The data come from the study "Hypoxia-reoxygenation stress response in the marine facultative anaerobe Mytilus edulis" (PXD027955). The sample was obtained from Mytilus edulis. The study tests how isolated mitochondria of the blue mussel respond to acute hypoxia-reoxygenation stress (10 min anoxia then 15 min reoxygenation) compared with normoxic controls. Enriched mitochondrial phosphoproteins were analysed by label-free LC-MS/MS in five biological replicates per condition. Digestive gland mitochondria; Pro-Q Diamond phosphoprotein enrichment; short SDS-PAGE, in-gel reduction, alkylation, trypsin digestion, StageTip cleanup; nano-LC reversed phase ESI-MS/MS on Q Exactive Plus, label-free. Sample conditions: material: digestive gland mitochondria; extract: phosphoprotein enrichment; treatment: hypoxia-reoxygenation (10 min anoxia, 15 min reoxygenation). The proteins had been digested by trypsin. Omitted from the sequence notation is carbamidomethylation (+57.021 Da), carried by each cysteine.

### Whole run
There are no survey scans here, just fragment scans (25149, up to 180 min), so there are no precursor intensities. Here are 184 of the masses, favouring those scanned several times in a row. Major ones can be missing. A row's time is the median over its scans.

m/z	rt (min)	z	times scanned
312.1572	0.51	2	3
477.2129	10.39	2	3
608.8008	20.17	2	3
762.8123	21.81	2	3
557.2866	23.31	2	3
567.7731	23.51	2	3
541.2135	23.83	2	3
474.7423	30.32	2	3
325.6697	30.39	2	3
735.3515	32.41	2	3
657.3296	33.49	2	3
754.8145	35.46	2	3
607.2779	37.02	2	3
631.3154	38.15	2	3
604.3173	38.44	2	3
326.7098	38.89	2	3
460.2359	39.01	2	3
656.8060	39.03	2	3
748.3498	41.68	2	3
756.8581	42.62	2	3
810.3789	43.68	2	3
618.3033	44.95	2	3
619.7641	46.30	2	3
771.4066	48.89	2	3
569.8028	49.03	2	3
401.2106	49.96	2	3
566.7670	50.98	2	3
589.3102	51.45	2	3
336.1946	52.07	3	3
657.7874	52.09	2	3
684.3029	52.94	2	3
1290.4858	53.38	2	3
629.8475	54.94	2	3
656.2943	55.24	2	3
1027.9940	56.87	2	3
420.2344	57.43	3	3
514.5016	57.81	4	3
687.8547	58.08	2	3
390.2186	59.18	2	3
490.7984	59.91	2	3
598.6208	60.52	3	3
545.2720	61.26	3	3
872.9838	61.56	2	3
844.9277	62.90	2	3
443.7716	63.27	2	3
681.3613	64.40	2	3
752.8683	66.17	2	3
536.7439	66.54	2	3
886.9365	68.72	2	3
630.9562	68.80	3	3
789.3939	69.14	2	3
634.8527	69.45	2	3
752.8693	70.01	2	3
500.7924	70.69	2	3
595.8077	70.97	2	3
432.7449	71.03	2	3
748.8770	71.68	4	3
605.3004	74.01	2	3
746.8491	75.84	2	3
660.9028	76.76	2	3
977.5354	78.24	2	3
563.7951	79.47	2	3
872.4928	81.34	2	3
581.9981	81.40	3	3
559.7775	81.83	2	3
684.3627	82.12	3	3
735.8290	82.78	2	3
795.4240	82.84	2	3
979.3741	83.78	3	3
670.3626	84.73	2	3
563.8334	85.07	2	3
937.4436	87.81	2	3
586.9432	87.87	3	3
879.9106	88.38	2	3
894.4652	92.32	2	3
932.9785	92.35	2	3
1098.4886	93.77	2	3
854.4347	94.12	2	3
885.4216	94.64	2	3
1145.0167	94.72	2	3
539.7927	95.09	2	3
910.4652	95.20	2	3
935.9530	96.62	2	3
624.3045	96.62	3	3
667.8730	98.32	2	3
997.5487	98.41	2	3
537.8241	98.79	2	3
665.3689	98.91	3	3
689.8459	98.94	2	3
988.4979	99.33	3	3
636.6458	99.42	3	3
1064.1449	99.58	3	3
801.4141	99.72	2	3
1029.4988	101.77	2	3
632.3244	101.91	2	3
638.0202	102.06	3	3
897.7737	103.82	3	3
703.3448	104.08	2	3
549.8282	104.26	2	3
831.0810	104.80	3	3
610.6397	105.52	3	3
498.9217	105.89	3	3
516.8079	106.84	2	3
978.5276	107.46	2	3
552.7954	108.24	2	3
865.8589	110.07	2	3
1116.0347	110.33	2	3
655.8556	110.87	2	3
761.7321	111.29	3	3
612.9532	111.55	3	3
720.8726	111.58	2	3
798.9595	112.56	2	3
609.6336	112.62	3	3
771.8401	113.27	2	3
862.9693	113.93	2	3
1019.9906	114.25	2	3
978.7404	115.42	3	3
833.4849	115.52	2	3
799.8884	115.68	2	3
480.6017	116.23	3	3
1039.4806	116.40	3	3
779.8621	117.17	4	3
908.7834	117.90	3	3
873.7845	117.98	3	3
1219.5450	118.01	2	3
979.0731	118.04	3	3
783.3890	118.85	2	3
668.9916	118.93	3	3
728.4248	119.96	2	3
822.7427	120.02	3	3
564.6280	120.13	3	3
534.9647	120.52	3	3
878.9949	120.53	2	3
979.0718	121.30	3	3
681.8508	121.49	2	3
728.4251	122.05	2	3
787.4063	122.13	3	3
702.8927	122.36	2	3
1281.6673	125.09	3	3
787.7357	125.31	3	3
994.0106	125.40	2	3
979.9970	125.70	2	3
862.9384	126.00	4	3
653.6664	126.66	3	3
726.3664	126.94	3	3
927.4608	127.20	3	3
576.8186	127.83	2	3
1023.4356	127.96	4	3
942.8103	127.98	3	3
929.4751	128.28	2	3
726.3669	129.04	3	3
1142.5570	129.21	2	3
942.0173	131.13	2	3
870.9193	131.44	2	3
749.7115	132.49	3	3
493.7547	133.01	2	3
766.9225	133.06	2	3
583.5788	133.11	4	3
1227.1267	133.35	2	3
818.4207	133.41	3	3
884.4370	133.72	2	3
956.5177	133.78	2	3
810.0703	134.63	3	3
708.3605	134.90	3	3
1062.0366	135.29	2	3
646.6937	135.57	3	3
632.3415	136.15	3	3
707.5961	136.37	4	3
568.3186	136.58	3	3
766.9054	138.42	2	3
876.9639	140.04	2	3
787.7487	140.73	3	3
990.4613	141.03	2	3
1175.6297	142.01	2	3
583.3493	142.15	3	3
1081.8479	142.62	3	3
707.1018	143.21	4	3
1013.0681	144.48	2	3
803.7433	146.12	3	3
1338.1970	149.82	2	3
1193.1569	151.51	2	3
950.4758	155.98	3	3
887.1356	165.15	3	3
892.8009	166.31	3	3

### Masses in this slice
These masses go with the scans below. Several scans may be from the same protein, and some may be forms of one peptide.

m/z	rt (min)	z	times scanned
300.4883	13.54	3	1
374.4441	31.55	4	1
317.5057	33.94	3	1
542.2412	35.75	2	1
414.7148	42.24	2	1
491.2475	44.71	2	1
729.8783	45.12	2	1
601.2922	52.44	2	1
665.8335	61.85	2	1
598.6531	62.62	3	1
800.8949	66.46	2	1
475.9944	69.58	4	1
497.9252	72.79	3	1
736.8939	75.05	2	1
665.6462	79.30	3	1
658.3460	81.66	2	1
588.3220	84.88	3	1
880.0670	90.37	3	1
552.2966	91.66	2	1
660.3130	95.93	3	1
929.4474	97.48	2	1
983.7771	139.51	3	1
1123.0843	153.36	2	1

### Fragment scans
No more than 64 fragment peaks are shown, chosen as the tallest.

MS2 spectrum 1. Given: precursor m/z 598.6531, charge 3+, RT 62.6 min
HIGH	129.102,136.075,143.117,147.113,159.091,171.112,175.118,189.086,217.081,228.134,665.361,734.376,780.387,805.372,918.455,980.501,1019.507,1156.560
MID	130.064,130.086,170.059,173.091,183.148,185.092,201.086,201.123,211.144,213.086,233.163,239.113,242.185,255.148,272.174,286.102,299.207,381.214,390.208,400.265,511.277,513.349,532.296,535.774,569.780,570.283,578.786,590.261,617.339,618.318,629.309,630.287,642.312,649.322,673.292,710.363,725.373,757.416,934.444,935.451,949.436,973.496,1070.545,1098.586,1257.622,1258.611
What each peak is: 136.075 immonium Y, 143.117 a(2), 171.112 b(2), 175.118 y(1), 228.134 b(3), 511.277 y(4), 569.780 y(9)-H2O++, 570.283 y(9)-H2O++ iso1, 578.786 y(9)++, 629.309 y(10)++, 642.312 y(5), 725.373 y(12)-H2O++, 734.376 y(12)++, 805.372 y(6), 918.455 y(7), 1019.507 y(8), 1156.560 y(9), 1257.622 y(10)
Best hit: GIGVPLTHTIYMHQAR
Confidence: confident

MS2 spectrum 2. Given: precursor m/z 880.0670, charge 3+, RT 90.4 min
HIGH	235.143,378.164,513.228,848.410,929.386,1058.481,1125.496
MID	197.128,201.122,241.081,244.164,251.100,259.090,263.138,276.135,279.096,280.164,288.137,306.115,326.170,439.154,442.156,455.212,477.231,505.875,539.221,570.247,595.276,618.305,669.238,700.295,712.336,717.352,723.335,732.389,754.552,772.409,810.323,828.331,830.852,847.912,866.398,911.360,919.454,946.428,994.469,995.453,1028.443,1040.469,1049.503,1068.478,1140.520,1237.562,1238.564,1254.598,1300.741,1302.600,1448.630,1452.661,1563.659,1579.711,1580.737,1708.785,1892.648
What each peak is: 197.128 internal-PV, 201.122 internal-VT, 235.143 a(2), 241.081 internal-EE-H2O, 251.100 internal-YD-CO, 259.090 internal-EE, 263.138 b(2), 276.135 internal-M[+15.9949]K, 279.096 internal-YD, 326.170 internal-EPV, 378.164 b(3), 439.154 internal-EGHD, 442.156 internal-YDY, 455.212 internal-EPVE, 513.228 y(4), 570.247 y(5), 810.323 y(7)-H2O, 828.331 y(7), 911.360 y(8)-H2O, 929.386 y(8), 1028.443 y(9), 1040.469 b(8)-H2O, 1058.481 b(8), 1125.496 y(10), 1237.562 b(10)-NH3, 1238.564 b(10)-NH3 iso1, 1254.598 b(10), 1579.711 y(14), 1708.785 b(14)
Best hit: VYDYLM[+15.9949]KEPVEEPVTEEGHDEL as its M+1 isotope
Confidence: fairly confident

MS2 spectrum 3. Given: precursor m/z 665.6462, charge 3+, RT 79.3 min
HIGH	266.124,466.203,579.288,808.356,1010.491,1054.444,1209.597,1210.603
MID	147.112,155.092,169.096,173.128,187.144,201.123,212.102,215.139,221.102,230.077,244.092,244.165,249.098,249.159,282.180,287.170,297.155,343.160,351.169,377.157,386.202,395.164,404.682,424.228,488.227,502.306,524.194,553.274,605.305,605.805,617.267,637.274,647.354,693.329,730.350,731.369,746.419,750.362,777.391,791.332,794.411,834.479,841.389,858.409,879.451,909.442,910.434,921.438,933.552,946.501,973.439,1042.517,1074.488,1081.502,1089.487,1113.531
What each peak is: 147.112 y(1), 187.144 internal-LT-CO, 215.139 internal-LT, 230.077 internal-ND, 244.092 internal-DQ, 249.098 b(2)-NH3, 266.124 b(2), 287.170 y(3)-CH4SO, 343.160 internal-LND, 351.169 y(3), 377.157 b(3)-H2O, 395.164 b(3), 404.682 b(7)++, 424.228 y(4)-CH4SO, 466.203 b(4), 488.227 y(4), 553.274 y(5)-CH4SO, 579.288 b(5), 617.267 y(5), 693.329 b(6), 730.350 y(6), 791.332 b(7)-NH3, 794.411 y(7)-CH4SO, 808.356 b(7), 841.389 y(7)-NH3, 858.409 y(7), 909.442 y(8)-CH4SO, 921.438 b(8), 973.439 y(8), 1010.491 y(9)-CH4SO, 1074.488 y(9)
Best hit: HQEALNDLTDQLEHM[+15.9949]GK
Confidence: confident

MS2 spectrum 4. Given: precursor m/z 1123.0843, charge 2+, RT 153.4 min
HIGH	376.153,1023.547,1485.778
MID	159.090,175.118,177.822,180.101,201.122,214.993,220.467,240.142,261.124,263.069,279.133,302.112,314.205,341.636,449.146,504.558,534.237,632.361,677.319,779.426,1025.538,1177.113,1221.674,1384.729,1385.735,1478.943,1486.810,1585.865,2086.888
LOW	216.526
What each peak is: 159.090 immonium W, 201.122 internal-VT, 261.124 b(2), 263.069 internal-M[+15.9949]D, 302.112 internal-DW, 376.153 b(3), 449.146 internal-M[+15.9949]DW, 632.361 y(6), 677.319 internal-PFFGLD, 779.426 y(7), 1023.547 y(9), 1221.674 y(11), 1384.729 y(12), 1385.735 y(12) iso1, 1485.778 y(13)
Best hit: IM[+15.9949]DWVVTYVVPFFGLDSLK
Confidence: fairly confident

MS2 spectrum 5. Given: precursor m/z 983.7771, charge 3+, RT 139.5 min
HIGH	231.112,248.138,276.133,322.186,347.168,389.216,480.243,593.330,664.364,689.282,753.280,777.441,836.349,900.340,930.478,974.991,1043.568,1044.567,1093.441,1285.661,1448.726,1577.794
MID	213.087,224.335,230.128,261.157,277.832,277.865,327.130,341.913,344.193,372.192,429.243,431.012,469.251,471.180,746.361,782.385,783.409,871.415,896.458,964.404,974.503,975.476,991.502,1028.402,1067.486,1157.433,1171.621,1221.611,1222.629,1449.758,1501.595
What each peak is: 322.186 b(3), 347.168 y(3), 389.216 internal-FLQ, 469.251 b(4), 689.282 y(7)-CH4SO, 753.280 y(7), 783.409 b(7), 836.349 y(8)-CH4SO, 900.340 y(8), 930.478 b(8), 964.404 y(9)-CH4SO, 1028.402 y(9), 1043.568 b(9), 1044.567 b(9) iso1, 1093.441 y(10)-CH4SO, 1157.433 y(10), 1171.621 b(10), 1285.661 b(11)
Best hit: LAHFLSNFLQNVDEYEQFGSM[+15.9949]DGDR as its M+1 isotope
Confidence: confident

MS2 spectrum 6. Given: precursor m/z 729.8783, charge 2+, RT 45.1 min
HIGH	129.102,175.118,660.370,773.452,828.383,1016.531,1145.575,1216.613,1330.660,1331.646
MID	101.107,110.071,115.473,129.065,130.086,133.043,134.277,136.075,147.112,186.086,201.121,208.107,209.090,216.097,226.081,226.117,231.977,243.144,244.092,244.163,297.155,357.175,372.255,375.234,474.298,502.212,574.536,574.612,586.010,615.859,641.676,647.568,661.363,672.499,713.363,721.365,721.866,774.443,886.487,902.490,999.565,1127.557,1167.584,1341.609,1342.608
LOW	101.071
What each peak is: 101.107 a(1), 175.118 y(1), 186.086 internal-NA, 201.121 internal-VT, 216.097 internal-EN-CO, 226.081 internal-EN-H2O, 226.117 b(2)-NH3, 243.144 b(2), 244.092 internal-EN, 297.155 b(3)-NH3, 357.175 internal-NEL, 375.234 y(3), 474.298 y(4), 660.370 y(6), 721.365 precursor-NH3++, 721.866 precursor-NH3++ iso1, 773.452 y(7), 902.490 y(8), 1016.531 y(9), 1127.557 y(10)-H2O, 1145.575 y(10), 1216.613 y(11), 1330.660 y(12)
Best hit: KNAENELGEVTVR
Confidence: confident

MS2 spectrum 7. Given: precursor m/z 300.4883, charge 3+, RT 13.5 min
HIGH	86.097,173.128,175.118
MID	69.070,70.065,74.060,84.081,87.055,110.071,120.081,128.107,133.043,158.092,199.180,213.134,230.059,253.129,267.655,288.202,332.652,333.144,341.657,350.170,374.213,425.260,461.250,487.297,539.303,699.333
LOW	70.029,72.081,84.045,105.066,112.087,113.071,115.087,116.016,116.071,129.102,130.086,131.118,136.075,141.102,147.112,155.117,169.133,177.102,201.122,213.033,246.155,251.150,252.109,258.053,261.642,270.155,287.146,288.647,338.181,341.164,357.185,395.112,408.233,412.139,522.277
What each peak is: 86.097 immonium L/I, 87.055 immonium N, 110.071 immonium H, 112.087 immonium R-NH3, 133.043 immonium C(cam), 158.092 y(1)-NH3, 173.128 a(2), 175.118 y(1), 201.122 b(2), 213.134 y(3)++, 251.150 internal-HL, 252.109 internal-NH, 261.642 y(4)-NH3++, 270.155 y(4)++, 288.202 y(2), 341.657 y(5)-NH3++, 350.170 y(5)++, 408.233 y(3)-NH3, 412.139 internal-CNH, 425.260 y(3), 522.277 y(4)-NH3, 539.303 y(4), 699.333 y(5)
Best hit: SICNHLR
Confidence: confident

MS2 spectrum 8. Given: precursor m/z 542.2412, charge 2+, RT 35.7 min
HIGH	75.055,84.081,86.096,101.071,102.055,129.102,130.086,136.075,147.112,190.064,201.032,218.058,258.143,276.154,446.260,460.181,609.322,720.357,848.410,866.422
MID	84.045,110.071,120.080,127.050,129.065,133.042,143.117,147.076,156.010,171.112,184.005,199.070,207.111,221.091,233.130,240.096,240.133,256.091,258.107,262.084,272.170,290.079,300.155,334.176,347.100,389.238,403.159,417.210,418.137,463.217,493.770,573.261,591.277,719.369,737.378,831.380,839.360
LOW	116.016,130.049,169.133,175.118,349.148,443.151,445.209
What each peak is: 84.045 immonium E-H2O, 84.081 immonium K-NH3, 86.096 immonium L/I, 101.071 immonium Q, 102.055 immonium E, 129.102 y(1)-H2O, 130.086 y(1)-NH3, 133.042 immonium C(cam), 136.075 immonium Y, 143.117 internal-GL-CO, 147.112 y(1), 171.112 internal-GL, 190.064 a(2), 218.058 b(2), 221.091 internal-YG, 240.096 internal-EQ-H2O, 258.107 internal-EQ, 258.143 y(2)-H2O, 262.084 internal-CE-CO, 276.154 y(2), 290.079 internal-CE, 300.155 internal-GLE, 334.176 internal-YGL, 347.100 b(3), 349.148 internal-QYG, 389.238 y(3), 418.137 internal-CEQ, 446.260 y(4), 463.217 internal-YGLE, 609.322 y(5), 719.369 y(6)-H2O, 720.357 y(6)-NH3, 737.378 y(6), 848.410 y(7)-H2O, 866.422 y(7)
Best hit: GCEQYGLEK
Confidence: confident

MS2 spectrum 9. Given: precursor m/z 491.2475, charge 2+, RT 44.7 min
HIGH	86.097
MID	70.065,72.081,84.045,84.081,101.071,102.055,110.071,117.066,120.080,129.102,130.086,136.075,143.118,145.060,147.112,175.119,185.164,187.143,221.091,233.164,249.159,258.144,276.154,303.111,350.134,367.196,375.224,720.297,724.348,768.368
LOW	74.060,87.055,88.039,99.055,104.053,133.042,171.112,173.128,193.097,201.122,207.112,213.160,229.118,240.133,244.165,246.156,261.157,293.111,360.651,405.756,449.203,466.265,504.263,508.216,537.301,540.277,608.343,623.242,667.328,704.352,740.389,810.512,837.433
What each peak is: 72.081 immonium V, 84.045 immonium E-H2O, 84.081 immonium K-NH3, 86.097 immonium L/I, 102.055 immonium E, 117.066 a(2), 129.102 y(1)-H2O, 130.086 y(1)-NH3, 136.075 immonium Y, 143.118 internal-GL-CO, 145.060 b(2), 147.112 y(1), 171.112 internal-GL, 193.097 internal-GY-CO, 201.122 internal-EV-CO, 221.091 internal-GY, 229.118 internal-EV, 240.133 b(3)-H2O, 258.144 b(3), 276.154 y(2), 293.111 internal-YE, 350.134 internal-GYE, 375.224 y(3), 449.203 internal-GYEV, 504.263 y(4), 667.328 y(5), 724.348 y(6), 837.433 y(7)
Best hit: SGLGYEVEK
Confidence: confident
Probably co-isolated: LVCAAVGYK/2 at m/z 490.77, with 213.160 b(2), 367.196 y(3), 466.265 y(4), 537.301 y(5), 768.368 y(7)

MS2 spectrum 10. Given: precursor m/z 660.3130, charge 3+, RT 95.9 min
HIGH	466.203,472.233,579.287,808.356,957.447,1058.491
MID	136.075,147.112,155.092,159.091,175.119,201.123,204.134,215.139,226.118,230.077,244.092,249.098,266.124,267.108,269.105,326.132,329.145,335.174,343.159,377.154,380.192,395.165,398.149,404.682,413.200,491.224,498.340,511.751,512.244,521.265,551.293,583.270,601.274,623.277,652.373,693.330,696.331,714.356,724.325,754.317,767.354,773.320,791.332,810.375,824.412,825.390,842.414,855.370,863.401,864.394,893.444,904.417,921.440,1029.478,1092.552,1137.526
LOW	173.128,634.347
Relative to scan 3, this peptide measures about 16.00 Da lighter. Recurring here: scan 3's b(3), b(4), b(5), b(6), b(7), b(7)++, b(8) and y(1). Shifted by that mass: that scan's y(3) to 335.174, y(4) to 472.233, y(5) to 601.274, y(6) to 714.356, y(7) to 842.414.
What each peak is: 147.112 y(1), 204.134 y(2), 215.139 internal-LT, 230.077 internal-ND, 244.092 internal-DQ, 249.098 b(2)-NH3, 266.124 b(2), 267.108 internal-EH, 269.105 internal-HM, 329.145 internal-QEA, 335.174 y(3), 343.159 internal-LND, 377.154 b(3)-H2O, 380.192 internal-LEH, 395.165 b(3), 398.149 internal-EHM, 404.682 b(7)++, 413.200 y(7)-NH3++, 466.203 b(4), 472.233 y(4), 511.751 b(9)++, 551.293 a(5), 579.287 b(5), 583.270 y(5)-H2O, 601.274 y(5), 693.330 b(6), 714.356 y(6), 791.332 b(7)-NH3, 808.356 b(7), 824.412 y(7)-H2O, 825.390 y(7)-NH3, 842.414 y(7), 893.444 a(8), 904.417 b(8)-NH3, 921.440 b(8), 957.447 y(8), 1058.491 y(9), 1137.526 b(10)
Best hit: HQEALNDLTDQLEHMGK
Confidence: confident

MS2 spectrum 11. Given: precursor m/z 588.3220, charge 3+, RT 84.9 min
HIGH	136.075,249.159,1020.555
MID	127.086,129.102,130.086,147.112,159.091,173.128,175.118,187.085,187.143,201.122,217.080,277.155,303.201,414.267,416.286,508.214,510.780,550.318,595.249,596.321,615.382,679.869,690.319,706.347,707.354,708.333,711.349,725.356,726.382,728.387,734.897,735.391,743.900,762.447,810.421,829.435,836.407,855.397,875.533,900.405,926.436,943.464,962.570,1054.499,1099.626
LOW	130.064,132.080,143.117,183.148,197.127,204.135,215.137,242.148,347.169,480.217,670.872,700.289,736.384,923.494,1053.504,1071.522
What each peak is: 129.102 y(1)-H2O, 130.086 y(1)-NH3, 136.075 immonium Y, 147.112 y(1), 173.128 internal-SI-CO, 201.122 internal-SI, 242.148 internal-IQ, 249.159 a(2), 277.155 b(2), 303.201 y(3), 347.169 internal-FAQ, 416.286 y(4), 550.318 y(10)++, 615.382 y(6), 670.872 y(13)-H2O++, 679.869 y(13)++, 734.897 y(14)-H2O++, 735.391 y(14)-NH3++, 743.900 y(14)++, 762.447 y(7), 875.533 y(8), 962.570 y(9), 1099.626 y(10)
Best hit: YIQSATHSIFAQIGVK
Confidence: confident

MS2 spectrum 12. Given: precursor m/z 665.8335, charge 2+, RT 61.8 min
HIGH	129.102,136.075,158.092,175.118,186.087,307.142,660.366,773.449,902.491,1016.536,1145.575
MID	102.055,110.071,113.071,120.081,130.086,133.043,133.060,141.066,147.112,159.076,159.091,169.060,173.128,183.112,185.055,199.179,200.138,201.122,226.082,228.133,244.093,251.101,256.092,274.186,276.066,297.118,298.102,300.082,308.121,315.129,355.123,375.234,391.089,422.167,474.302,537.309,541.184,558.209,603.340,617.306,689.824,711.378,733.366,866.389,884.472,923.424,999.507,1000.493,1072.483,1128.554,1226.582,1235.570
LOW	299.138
Compared with scan 6, this peptide measures about 128.09 Da lighter. Recurring here: scan 6's y(1), y(3), y(4), y(6), y(7), y(8), y(9) and y(10).
What each peak is: 102.055 immonium E, 158.092 a(2), 169.060 b(2)-NH3, 173.128 internal-VT-CO, 175.118 y(1), 183.112 internal-VT-H2O, 186.087 b(2), 201.122 internal-VT, 226.082 internal-EN-H2O, 244.093 internal-EN, 274.186 y(2), 297.118 b(3)-H2O, 298.102 b(3)-NH3, 315.129 b(3), 375.234 y(3), 474.302 y(4), 541.184 b(5)-NH3, 558.209 b(5), 603.340 y(5), 660.366 y(6), 773.449 y(7), 902.491 y(8), 999.507 y(9)-NH3, 1016.536 y(9), 1128.554 y(10)-NH3, 1145.575 y(10)
Best hit: NAENELGEVTVR
Confidence: confident

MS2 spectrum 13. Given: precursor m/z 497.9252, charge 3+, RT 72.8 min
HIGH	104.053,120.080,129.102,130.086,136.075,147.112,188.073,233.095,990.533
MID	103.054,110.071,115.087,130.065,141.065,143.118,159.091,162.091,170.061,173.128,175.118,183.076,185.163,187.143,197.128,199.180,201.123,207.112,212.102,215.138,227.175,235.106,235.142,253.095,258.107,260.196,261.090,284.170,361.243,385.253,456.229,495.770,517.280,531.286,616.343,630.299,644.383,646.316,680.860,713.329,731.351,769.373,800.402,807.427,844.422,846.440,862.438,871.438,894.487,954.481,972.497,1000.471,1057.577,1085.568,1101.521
What each peak is: 104.053 immonium M, 120.080 immonium F, 129.102 y(1)-H2O, 130.086 y(1)-NH3, 147.112 y(1), 233.095 a(2), 258.107 internal-EAG, 260.196 y(2), 261.090 b(2), 361.243 y(3), 495.770 y(8)++, 616.343 y(11)++, 630.299 internal-PNRFD, 680.860 y(12)++, 713.329 b(7), 990.533 y(8)
Best hit: MEAGLPNRFDTLK
Confidence: confident

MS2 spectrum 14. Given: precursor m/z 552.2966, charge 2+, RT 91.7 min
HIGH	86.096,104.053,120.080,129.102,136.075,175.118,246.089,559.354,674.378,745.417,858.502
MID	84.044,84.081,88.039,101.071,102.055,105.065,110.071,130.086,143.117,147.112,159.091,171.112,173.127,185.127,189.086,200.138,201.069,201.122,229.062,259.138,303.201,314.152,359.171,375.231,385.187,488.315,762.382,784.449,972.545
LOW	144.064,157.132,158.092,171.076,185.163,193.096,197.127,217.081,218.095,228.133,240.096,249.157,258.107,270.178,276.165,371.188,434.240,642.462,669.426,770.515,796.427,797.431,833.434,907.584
What each peak is: 86.096 immonium L/I, 88.039 immonium D, 104.053 immonium M, 157.132 internal-LA-CO, 158.092 y(1)-NH3, 173.127 internal-VT-CO, 175.118 y(1), 185.127 internal-LA, 200.138 internal-NL-CO, 201.122 internal-VT, 218.095 a(2), 228.133 internal-NL, 229.062 b(2)-NH3, 246.089 b(2), 258.107 internal-ADA, 259.138 y(2)-NH3, 276.165 y(2), 359.171 b(3), 371.188 internal-LADA, 375.231 y(3), 488.315 y(4), 559.354 y(5), 674.378 y(6), 745.417 y(7), 858.502 y(8), 972.545 y(9)
Best hit: MNLADALVTR
Confidence: confident

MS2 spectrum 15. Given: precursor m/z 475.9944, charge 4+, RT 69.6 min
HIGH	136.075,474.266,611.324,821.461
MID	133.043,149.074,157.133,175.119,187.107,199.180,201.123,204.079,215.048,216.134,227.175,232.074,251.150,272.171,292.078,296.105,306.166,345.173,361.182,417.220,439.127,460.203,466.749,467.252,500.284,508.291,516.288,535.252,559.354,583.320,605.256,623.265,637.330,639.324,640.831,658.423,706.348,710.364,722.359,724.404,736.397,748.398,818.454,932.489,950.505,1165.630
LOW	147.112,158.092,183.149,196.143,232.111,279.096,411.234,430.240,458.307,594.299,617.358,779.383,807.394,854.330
What each peak is: 133.043 immonium C(cam), 136.075 immonium Y, 158.092 y(1)-NH3, 175.119 y(1), 199.180 a(2), 204.079 internal-AC-CO, 216.134 internal-SK, 227.175 b(2), 232.074 internal-AC, 251.150 internal-IH, 279.096 internal-YD, 306.166 y(5)++, 345.173 internal-SKE, 361.182 y(3), 411.234 y(7)++, 439.127 internal-CYD, 460.203 internal-DSKE, 466.749 y(8)-H2O++, 474.266 y(4), 535.252 y(13)+++, 583.320 y(10)++, 594.299 y(5)-NH3, 611.324 y(5), 640.831 y(11)++, 722.359 y(12)++, 724.404 y(6), 821.461 y(7), 932.489 y(8)-H2O, 950.505 y(8), 1165.630 y(10)
Best hit: LLACYDSKEPIHLGER
Confidence: confident
Probably co-isolated: MCVTGLIR/2 at m/z 475.25, with 292.078 b(2), 458.307 y(4), 559.354 y(5), 658.423 y(6), 818.454 y(7)

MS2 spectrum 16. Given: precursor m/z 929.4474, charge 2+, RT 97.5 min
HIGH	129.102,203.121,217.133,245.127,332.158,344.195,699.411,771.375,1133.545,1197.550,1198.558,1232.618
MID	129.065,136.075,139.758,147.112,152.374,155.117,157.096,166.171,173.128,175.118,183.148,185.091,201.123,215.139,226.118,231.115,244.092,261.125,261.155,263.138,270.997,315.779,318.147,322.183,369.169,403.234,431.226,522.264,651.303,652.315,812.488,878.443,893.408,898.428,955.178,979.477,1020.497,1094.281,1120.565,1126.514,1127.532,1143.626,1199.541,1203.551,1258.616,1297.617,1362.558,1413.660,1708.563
What each peak is: 129.102 y(1)-H2O, 147.112 y(1), 203.121 a(2), 231.115 b(2), 261.155 y(2), 318.147 b(3), 522.264 y(4), 651.303 y(5), 979.477 y(8), 1126.514 y(9), 1197.550 y(10), 1198.558 y(10) iso1, 1232.618 y(11)-CH4SO
Best hit: VMSPFVAM[+15.9949]TNIENFNK
Confidence: confident

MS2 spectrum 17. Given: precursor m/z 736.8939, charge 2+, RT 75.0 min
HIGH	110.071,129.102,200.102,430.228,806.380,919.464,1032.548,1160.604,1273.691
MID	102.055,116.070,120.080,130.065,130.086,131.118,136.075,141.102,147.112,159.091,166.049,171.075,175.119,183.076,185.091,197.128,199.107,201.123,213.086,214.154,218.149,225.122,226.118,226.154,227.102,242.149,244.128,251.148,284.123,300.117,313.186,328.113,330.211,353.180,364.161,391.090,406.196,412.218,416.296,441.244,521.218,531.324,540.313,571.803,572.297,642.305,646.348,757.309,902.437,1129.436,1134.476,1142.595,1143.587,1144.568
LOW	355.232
What each peak is: 175.119 y(1), 183.076 b(2)-NH3, 200.102 b(2), 214.154 internal-QL-CO, 242.149 internal-QL, 313.186 b(3), 355.232 internal-LQI, 391.090 internal-CDD, 416.296 y(3), 441.244 b(4), 531.324 y(4), 571.803 y(9)-H2O++, 572.297 y(9)-NH3++, 646.348 y(5), 806.380 y(6), 902.437 y(7)-NH3, 919.464 y(7), 1032.548 y(8), 1142.595 y(9)-H2O, 1143.587 y(9)-NH3, 1160.604 y(9), 1273.691 y(10)
Best hit: AQLQILCDDLKR
Confidence: fairly confident

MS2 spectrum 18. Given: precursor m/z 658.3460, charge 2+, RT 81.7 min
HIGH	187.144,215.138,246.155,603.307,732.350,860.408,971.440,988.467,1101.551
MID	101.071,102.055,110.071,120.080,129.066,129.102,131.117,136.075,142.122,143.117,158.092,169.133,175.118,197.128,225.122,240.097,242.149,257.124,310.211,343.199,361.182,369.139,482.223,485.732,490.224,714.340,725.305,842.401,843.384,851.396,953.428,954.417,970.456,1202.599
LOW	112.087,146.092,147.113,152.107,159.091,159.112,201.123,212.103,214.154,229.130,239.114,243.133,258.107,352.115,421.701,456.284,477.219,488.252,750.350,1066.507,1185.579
What each peak is: 101.071 immonium Q, 102.055 immonium E, 112.087 immonium R-NH3, 158.092 y(1)-NH3, 175.118 y(1), 187.144 a(2), 197.128 b(2)-H2O, 214.154 internal-IQ-CO, 215.138 b(2), 225.122 internal-EL-H2O, 229.130 y(2)-NH3, 240.097 internal-QE-H2O, 242.149 internal-IQ, 243.133 internal-EL, 246.155 y(2), 257.124 internal-QQ, 258.107 internal-QE, 310.211 b(3)-H2O, 343.199 internal-TIQ, 361.182 y(3), 421.701 y(7)-H2O++, 456.284 b(4), 485.732 y(8)-H2O++, 490.224 y(4), 603.307 y(5), 714.340 y(6)-H2O, 732.350 y(6), 842.401 y(7)-H2O, 843.384 y(7)-NH3, 860.408 y(7), 970.456 y(8)-H2O, 971.440 y(8)-NH3, 988.467 y(8), 1101.551 y(9), 1185.579 y(10)-NH3, 1202.599 y(10)
Best hit: ITIQQELEDAR
Confidence: confident

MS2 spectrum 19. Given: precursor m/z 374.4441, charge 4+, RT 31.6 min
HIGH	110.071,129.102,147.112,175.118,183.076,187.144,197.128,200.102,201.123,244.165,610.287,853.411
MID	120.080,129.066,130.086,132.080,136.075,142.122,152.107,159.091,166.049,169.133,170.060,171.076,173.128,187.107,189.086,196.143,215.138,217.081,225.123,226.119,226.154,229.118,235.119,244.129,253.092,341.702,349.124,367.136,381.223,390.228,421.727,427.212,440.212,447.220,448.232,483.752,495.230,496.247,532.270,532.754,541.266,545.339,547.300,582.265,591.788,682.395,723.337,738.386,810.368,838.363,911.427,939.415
What each peak is: 110.071 immonium H, 129.102 y(1)-H2O, 130.086 y(1)-NH3, 147.112 y(1), 183.076 b(2)-NH3, 200.102 b(2), 226.154 y(2)-H2O, 244.165 y(2), 367.136 internal-NDH, 381.223 y(3), 427.212 y(7)++, 483.752 y(8)++, 495.230 internal-KNDH, 496.247 y(4), 532.754 y(9)-NH3++, 541.266 y(9)++, 591.788 y(10)++, 610.287 y(5), 738.386 y(6), 853.411 y(7)
Best hit: AQLTDIDKNDHPK
Confidence: confident

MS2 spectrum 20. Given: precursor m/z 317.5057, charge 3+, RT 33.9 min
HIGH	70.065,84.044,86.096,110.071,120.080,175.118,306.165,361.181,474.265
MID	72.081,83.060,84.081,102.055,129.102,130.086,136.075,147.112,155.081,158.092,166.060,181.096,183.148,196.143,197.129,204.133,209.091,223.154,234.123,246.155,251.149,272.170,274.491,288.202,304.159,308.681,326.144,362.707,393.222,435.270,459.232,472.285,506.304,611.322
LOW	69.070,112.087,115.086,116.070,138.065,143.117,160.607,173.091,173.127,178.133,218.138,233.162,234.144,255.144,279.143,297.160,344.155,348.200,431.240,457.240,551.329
Against scan 15, this peptide measures about 950.45 Da lighter. Shared peaks include that scan's y(1), y(3), y(4), y(5) and y(5)++.
What each peak is: 70.065 immonium P, 84.044 immonium E-H2O, 86.096 immonium L/I, 102.055 a(1), 110.071 immonium H, 112.087 immonium R-NH3, 158.092 y(1)-NH3, 175.118 y(1), 181.096 y(3)++, 209.091 b(2)-H2O, 223.154 internal-IH-CO, 251.149 internal-IH, 274.491 y(7)+++, 297.160 y(5)-H2O++, 304.159 y(2), 306.165 y(5)++, 344.155 y(3)-NH3, 348.200 internal-PIH, 361.181 y(3), 362.707 y(6)++, 457.240 y(4)-NH3, 459.232 b(4)-H2O, 474.265 y(4), 611.322 y(5)
Best hit: EPIHLGER
Confidence: confident

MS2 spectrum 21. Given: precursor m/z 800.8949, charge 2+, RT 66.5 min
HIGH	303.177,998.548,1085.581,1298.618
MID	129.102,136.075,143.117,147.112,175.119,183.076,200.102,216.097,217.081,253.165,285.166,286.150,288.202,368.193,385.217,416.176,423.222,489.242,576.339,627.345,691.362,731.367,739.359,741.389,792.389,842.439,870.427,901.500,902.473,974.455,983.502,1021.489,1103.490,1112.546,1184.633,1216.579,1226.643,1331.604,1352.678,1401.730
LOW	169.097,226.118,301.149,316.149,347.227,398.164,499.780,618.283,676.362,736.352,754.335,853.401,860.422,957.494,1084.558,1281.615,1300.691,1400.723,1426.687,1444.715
What each peak is: 175.119 y(1), 253.165 b(2)-NH3, 285.166 y(2)-H2O, 286.150 y(2)-NH3, 303.177 y(2), 368.193 b(3)-NH3, 385.217 b(3), 489.242 y(4), 618.283 y(5), 627.345 b(5), 731.367 y(6), 741.389 b(6), 792.389 precursor-NH3++, 842.439 a(7), 853.401 b(7)-NH3, 860.422 y(7), 870.427 b(7), 974.455 y(8), 983.502 b(8), 1084.558 a(9), 1103.490 y(9), 1112.546 b(9), 1216.579 y(10), 1298.618 b(11), 1331.604 y(11), 1426.687 b(12)
Best hit: IRDLENELEADQR
Confidence: fairly confident

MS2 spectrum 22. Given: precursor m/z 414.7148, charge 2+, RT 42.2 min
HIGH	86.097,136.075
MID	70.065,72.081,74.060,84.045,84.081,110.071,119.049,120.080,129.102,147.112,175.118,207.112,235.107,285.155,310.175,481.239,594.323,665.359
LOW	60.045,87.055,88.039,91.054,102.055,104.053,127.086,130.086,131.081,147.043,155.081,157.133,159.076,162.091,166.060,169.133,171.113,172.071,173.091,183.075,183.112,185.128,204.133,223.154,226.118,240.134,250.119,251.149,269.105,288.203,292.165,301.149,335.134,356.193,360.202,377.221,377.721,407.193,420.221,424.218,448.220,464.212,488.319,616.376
What each peak is: 84.081 immonium K-NH3, 86.097 immonium L/I, 87.055 immonium N, 129.102 y(1)-H2O, 130.086 y(1)-NH3, 136.075 immonium Y, 147.112 y(1), 157.133 internal-AI-CO, 171.113 internal-IG, 172.071 internal-GN, 185.128 internal-AI, 207.112 a(2), 235.107 b(2), 285.155 internal-IGN, 292.165 y(2)-H2O, 310.175 y(2), 335.134 internal-GNY, 356.193 internal-AIGN, 407.193 y(3)-NH3, 424.218 y(3), 448.220 internal-IGNY, 464.212 y(4)-NH3, 481.239 y(4), 594.323 y(5), 665.359 y(6)
Best hit: YAIGNYK
Confidence: confident

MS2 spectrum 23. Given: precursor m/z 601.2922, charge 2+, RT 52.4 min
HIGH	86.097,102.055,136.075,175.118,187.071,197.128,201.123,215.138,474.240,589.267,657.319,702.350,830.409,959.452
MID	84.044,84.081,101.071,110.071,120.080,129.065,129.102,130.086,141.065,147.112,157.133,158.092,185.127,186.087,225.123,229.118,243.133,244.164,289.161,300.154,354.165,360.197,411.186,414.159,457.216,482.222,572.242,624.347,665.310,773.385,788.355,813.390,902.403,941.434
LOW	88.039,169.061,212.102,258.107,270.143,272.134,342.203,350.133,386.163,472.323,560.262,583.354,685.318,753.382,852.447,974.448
What each peak is: 84.044 immonium E-H2O, 86.097 immonium L/I, 88.039 immonium D, 101.071 internal-GA-CO, 102.055 a(1), 129.065 internal-GA, 157.133 internal-AL-CO, 158.092 y(1)-NH3, 169.061 internal-EG-H2O, 175.118 y(1), 185.127 internal-AL, 186.087 internal-NA, 187.071 internal-EG, 201.123 internal-LD-CO, 215.138 a(2), 225.123 b(2)-H2O, 229.118 internal-LD, 243.133 b(2), 258.107 internal-EGA, 272.134 y(2)-NH3, 289.161 y(2), 300.154 internal-LEG, 354.165 b(3)-H2O, 360.197 y(3), 411.186 b(4)-H2O, 457.216 y(4)-NH3, 474.240 y(4), 482.222 b(5)-H2O, 572.242 y(5)-NH3, 589.267 y(5), 685.318 y(6)-NH3, 702.350 y(6), 773.385 y(7), 813.390 y(8)-NH3, 830.409 y(8), 941.434 y(9)-H2O, 959.452 y(9)
Best hit: ELEGALDNANR
Confidence: confident

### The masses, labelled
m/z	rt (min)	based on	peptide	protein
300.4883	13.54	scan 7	SICNHLR	Calponin-homology (CH) domain-containing protein (A0A8S3VAN8)
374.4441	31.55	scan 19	AQLTDIDKNDHPK	B3GALTL (A0A8S3TAM0)
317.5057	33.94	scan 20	EPIHLGER	B3GALTL (A0A8S3TAM0)
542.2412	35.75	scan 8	GCEQYGLEK	Calponin-homology (CH) domain-containing protein (A0A8S3VAN8)
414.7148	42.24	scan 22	YAIGNYK	GPR158/179 extracellular domain-containing protein (A0A8S3SHR1)
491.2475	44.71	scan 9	SGLGYEVEK	a variant or close relative of Calponin-homology (CH) domain-containing protein (A0A8S3VAN8)
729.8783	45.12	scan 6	KNAENELGEVTVR	Paramyosin (A0A8S3RM96)
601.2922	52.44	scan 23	ELEGALDNANR	Paramyosin (A0A8S3RM96)
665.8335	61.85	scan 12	NAENELGEVTVR	Paramyosin (A0A8S3RM96)
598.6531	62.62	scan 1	GIGVPLTHTIYMHQAR	B3GALTL (A0A8S3TAM0)
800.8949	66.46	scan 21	IRDLENELEADQR	Paramyosin (A0A8S3RM96)
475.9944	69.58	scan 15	LLACYDSKEPIHLGER	B3GALTL (A0A8S3TAM0)
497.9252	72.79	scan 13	MEAGLPNRFDTLK	GPR158/179 extracellular domain-containing protein (A0A8S3SHR1)
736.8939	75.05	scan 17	AQLQILCDDLKR	Paramyosin (A0A8S3RM96)
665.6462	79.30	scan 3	HQEALNDLTDQLEHM[+15.9949]GK	Paramyosin (A0A8S3RM96)
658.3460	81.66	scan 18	ITIQQELEDAR	Paramyosin (A0A8S3RM96)
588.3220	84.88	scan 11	YIQSATHSIFAQIGVK	SLC30A5_7 (A0A8S3RVP8)
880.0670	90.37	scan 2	VYDYLM[+15.9949]KEPVEEPVTEEGHDEL as its M+1 isotope	B3GALTL (A0A8S3TAM0)
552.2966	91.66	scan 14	MNLADALVTR	PRKAR (A0A8S3T1H3)
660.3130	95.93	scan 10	HQEALNDLTDQLEHMGK	Paramyosin (A0A8S3RM96)
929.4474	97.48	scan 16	VMSPFVAM[+15.9949]TNIENFNK	Calponin-homology (CH) domain-containing protein (A0A8S3VAN8)
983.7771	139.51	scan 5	LAHFLSNFLQNVDEYEQFGSM[+15.9949]DGDR as its M+1 isotope	GPR158/179 extracellular domain-containing protein (A0A8S3SHR1)
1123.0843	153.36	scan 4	IM[+15.9949]DWVVTYVVPFFGLDSLK	GPR158/179 extracellular domain-containing protein (A0A8S3SHR1)

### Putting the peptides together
- Scans 1, 2, 15, 19 and 20: 5 peptides of B3GALTL (MEDL_43662, A0A8S3TAM0). These scans cover residues 69-81, 345-360, 416-431 and 459-480 of its 480 residues.
- Scans 3, 6, 10, 12, 17, 18, 21 and 23: 7 peptides of Paramyosin (MEDL_24660, A0A8S3RM96). These scans cover residues 122-138, 232-243, 551-561, 606-616, 627-639 and 746-758 of its 869 residues.
- Scans 4, 5, 13 and 22: 4 peptides of GPR158/179 extracellular domain-containing protein (MEDL_33437, A0A8S3SHR1). These scans cover residues 514-538, 693-711, 764-770 and 800-812 of its 841 residues.
- Scans 7, 8, 9 and 16: 4 peptides of Calponin-homology (CH) domain-containing protein (MEDL_63466, A0A8S3VAN8) or of its close relatives.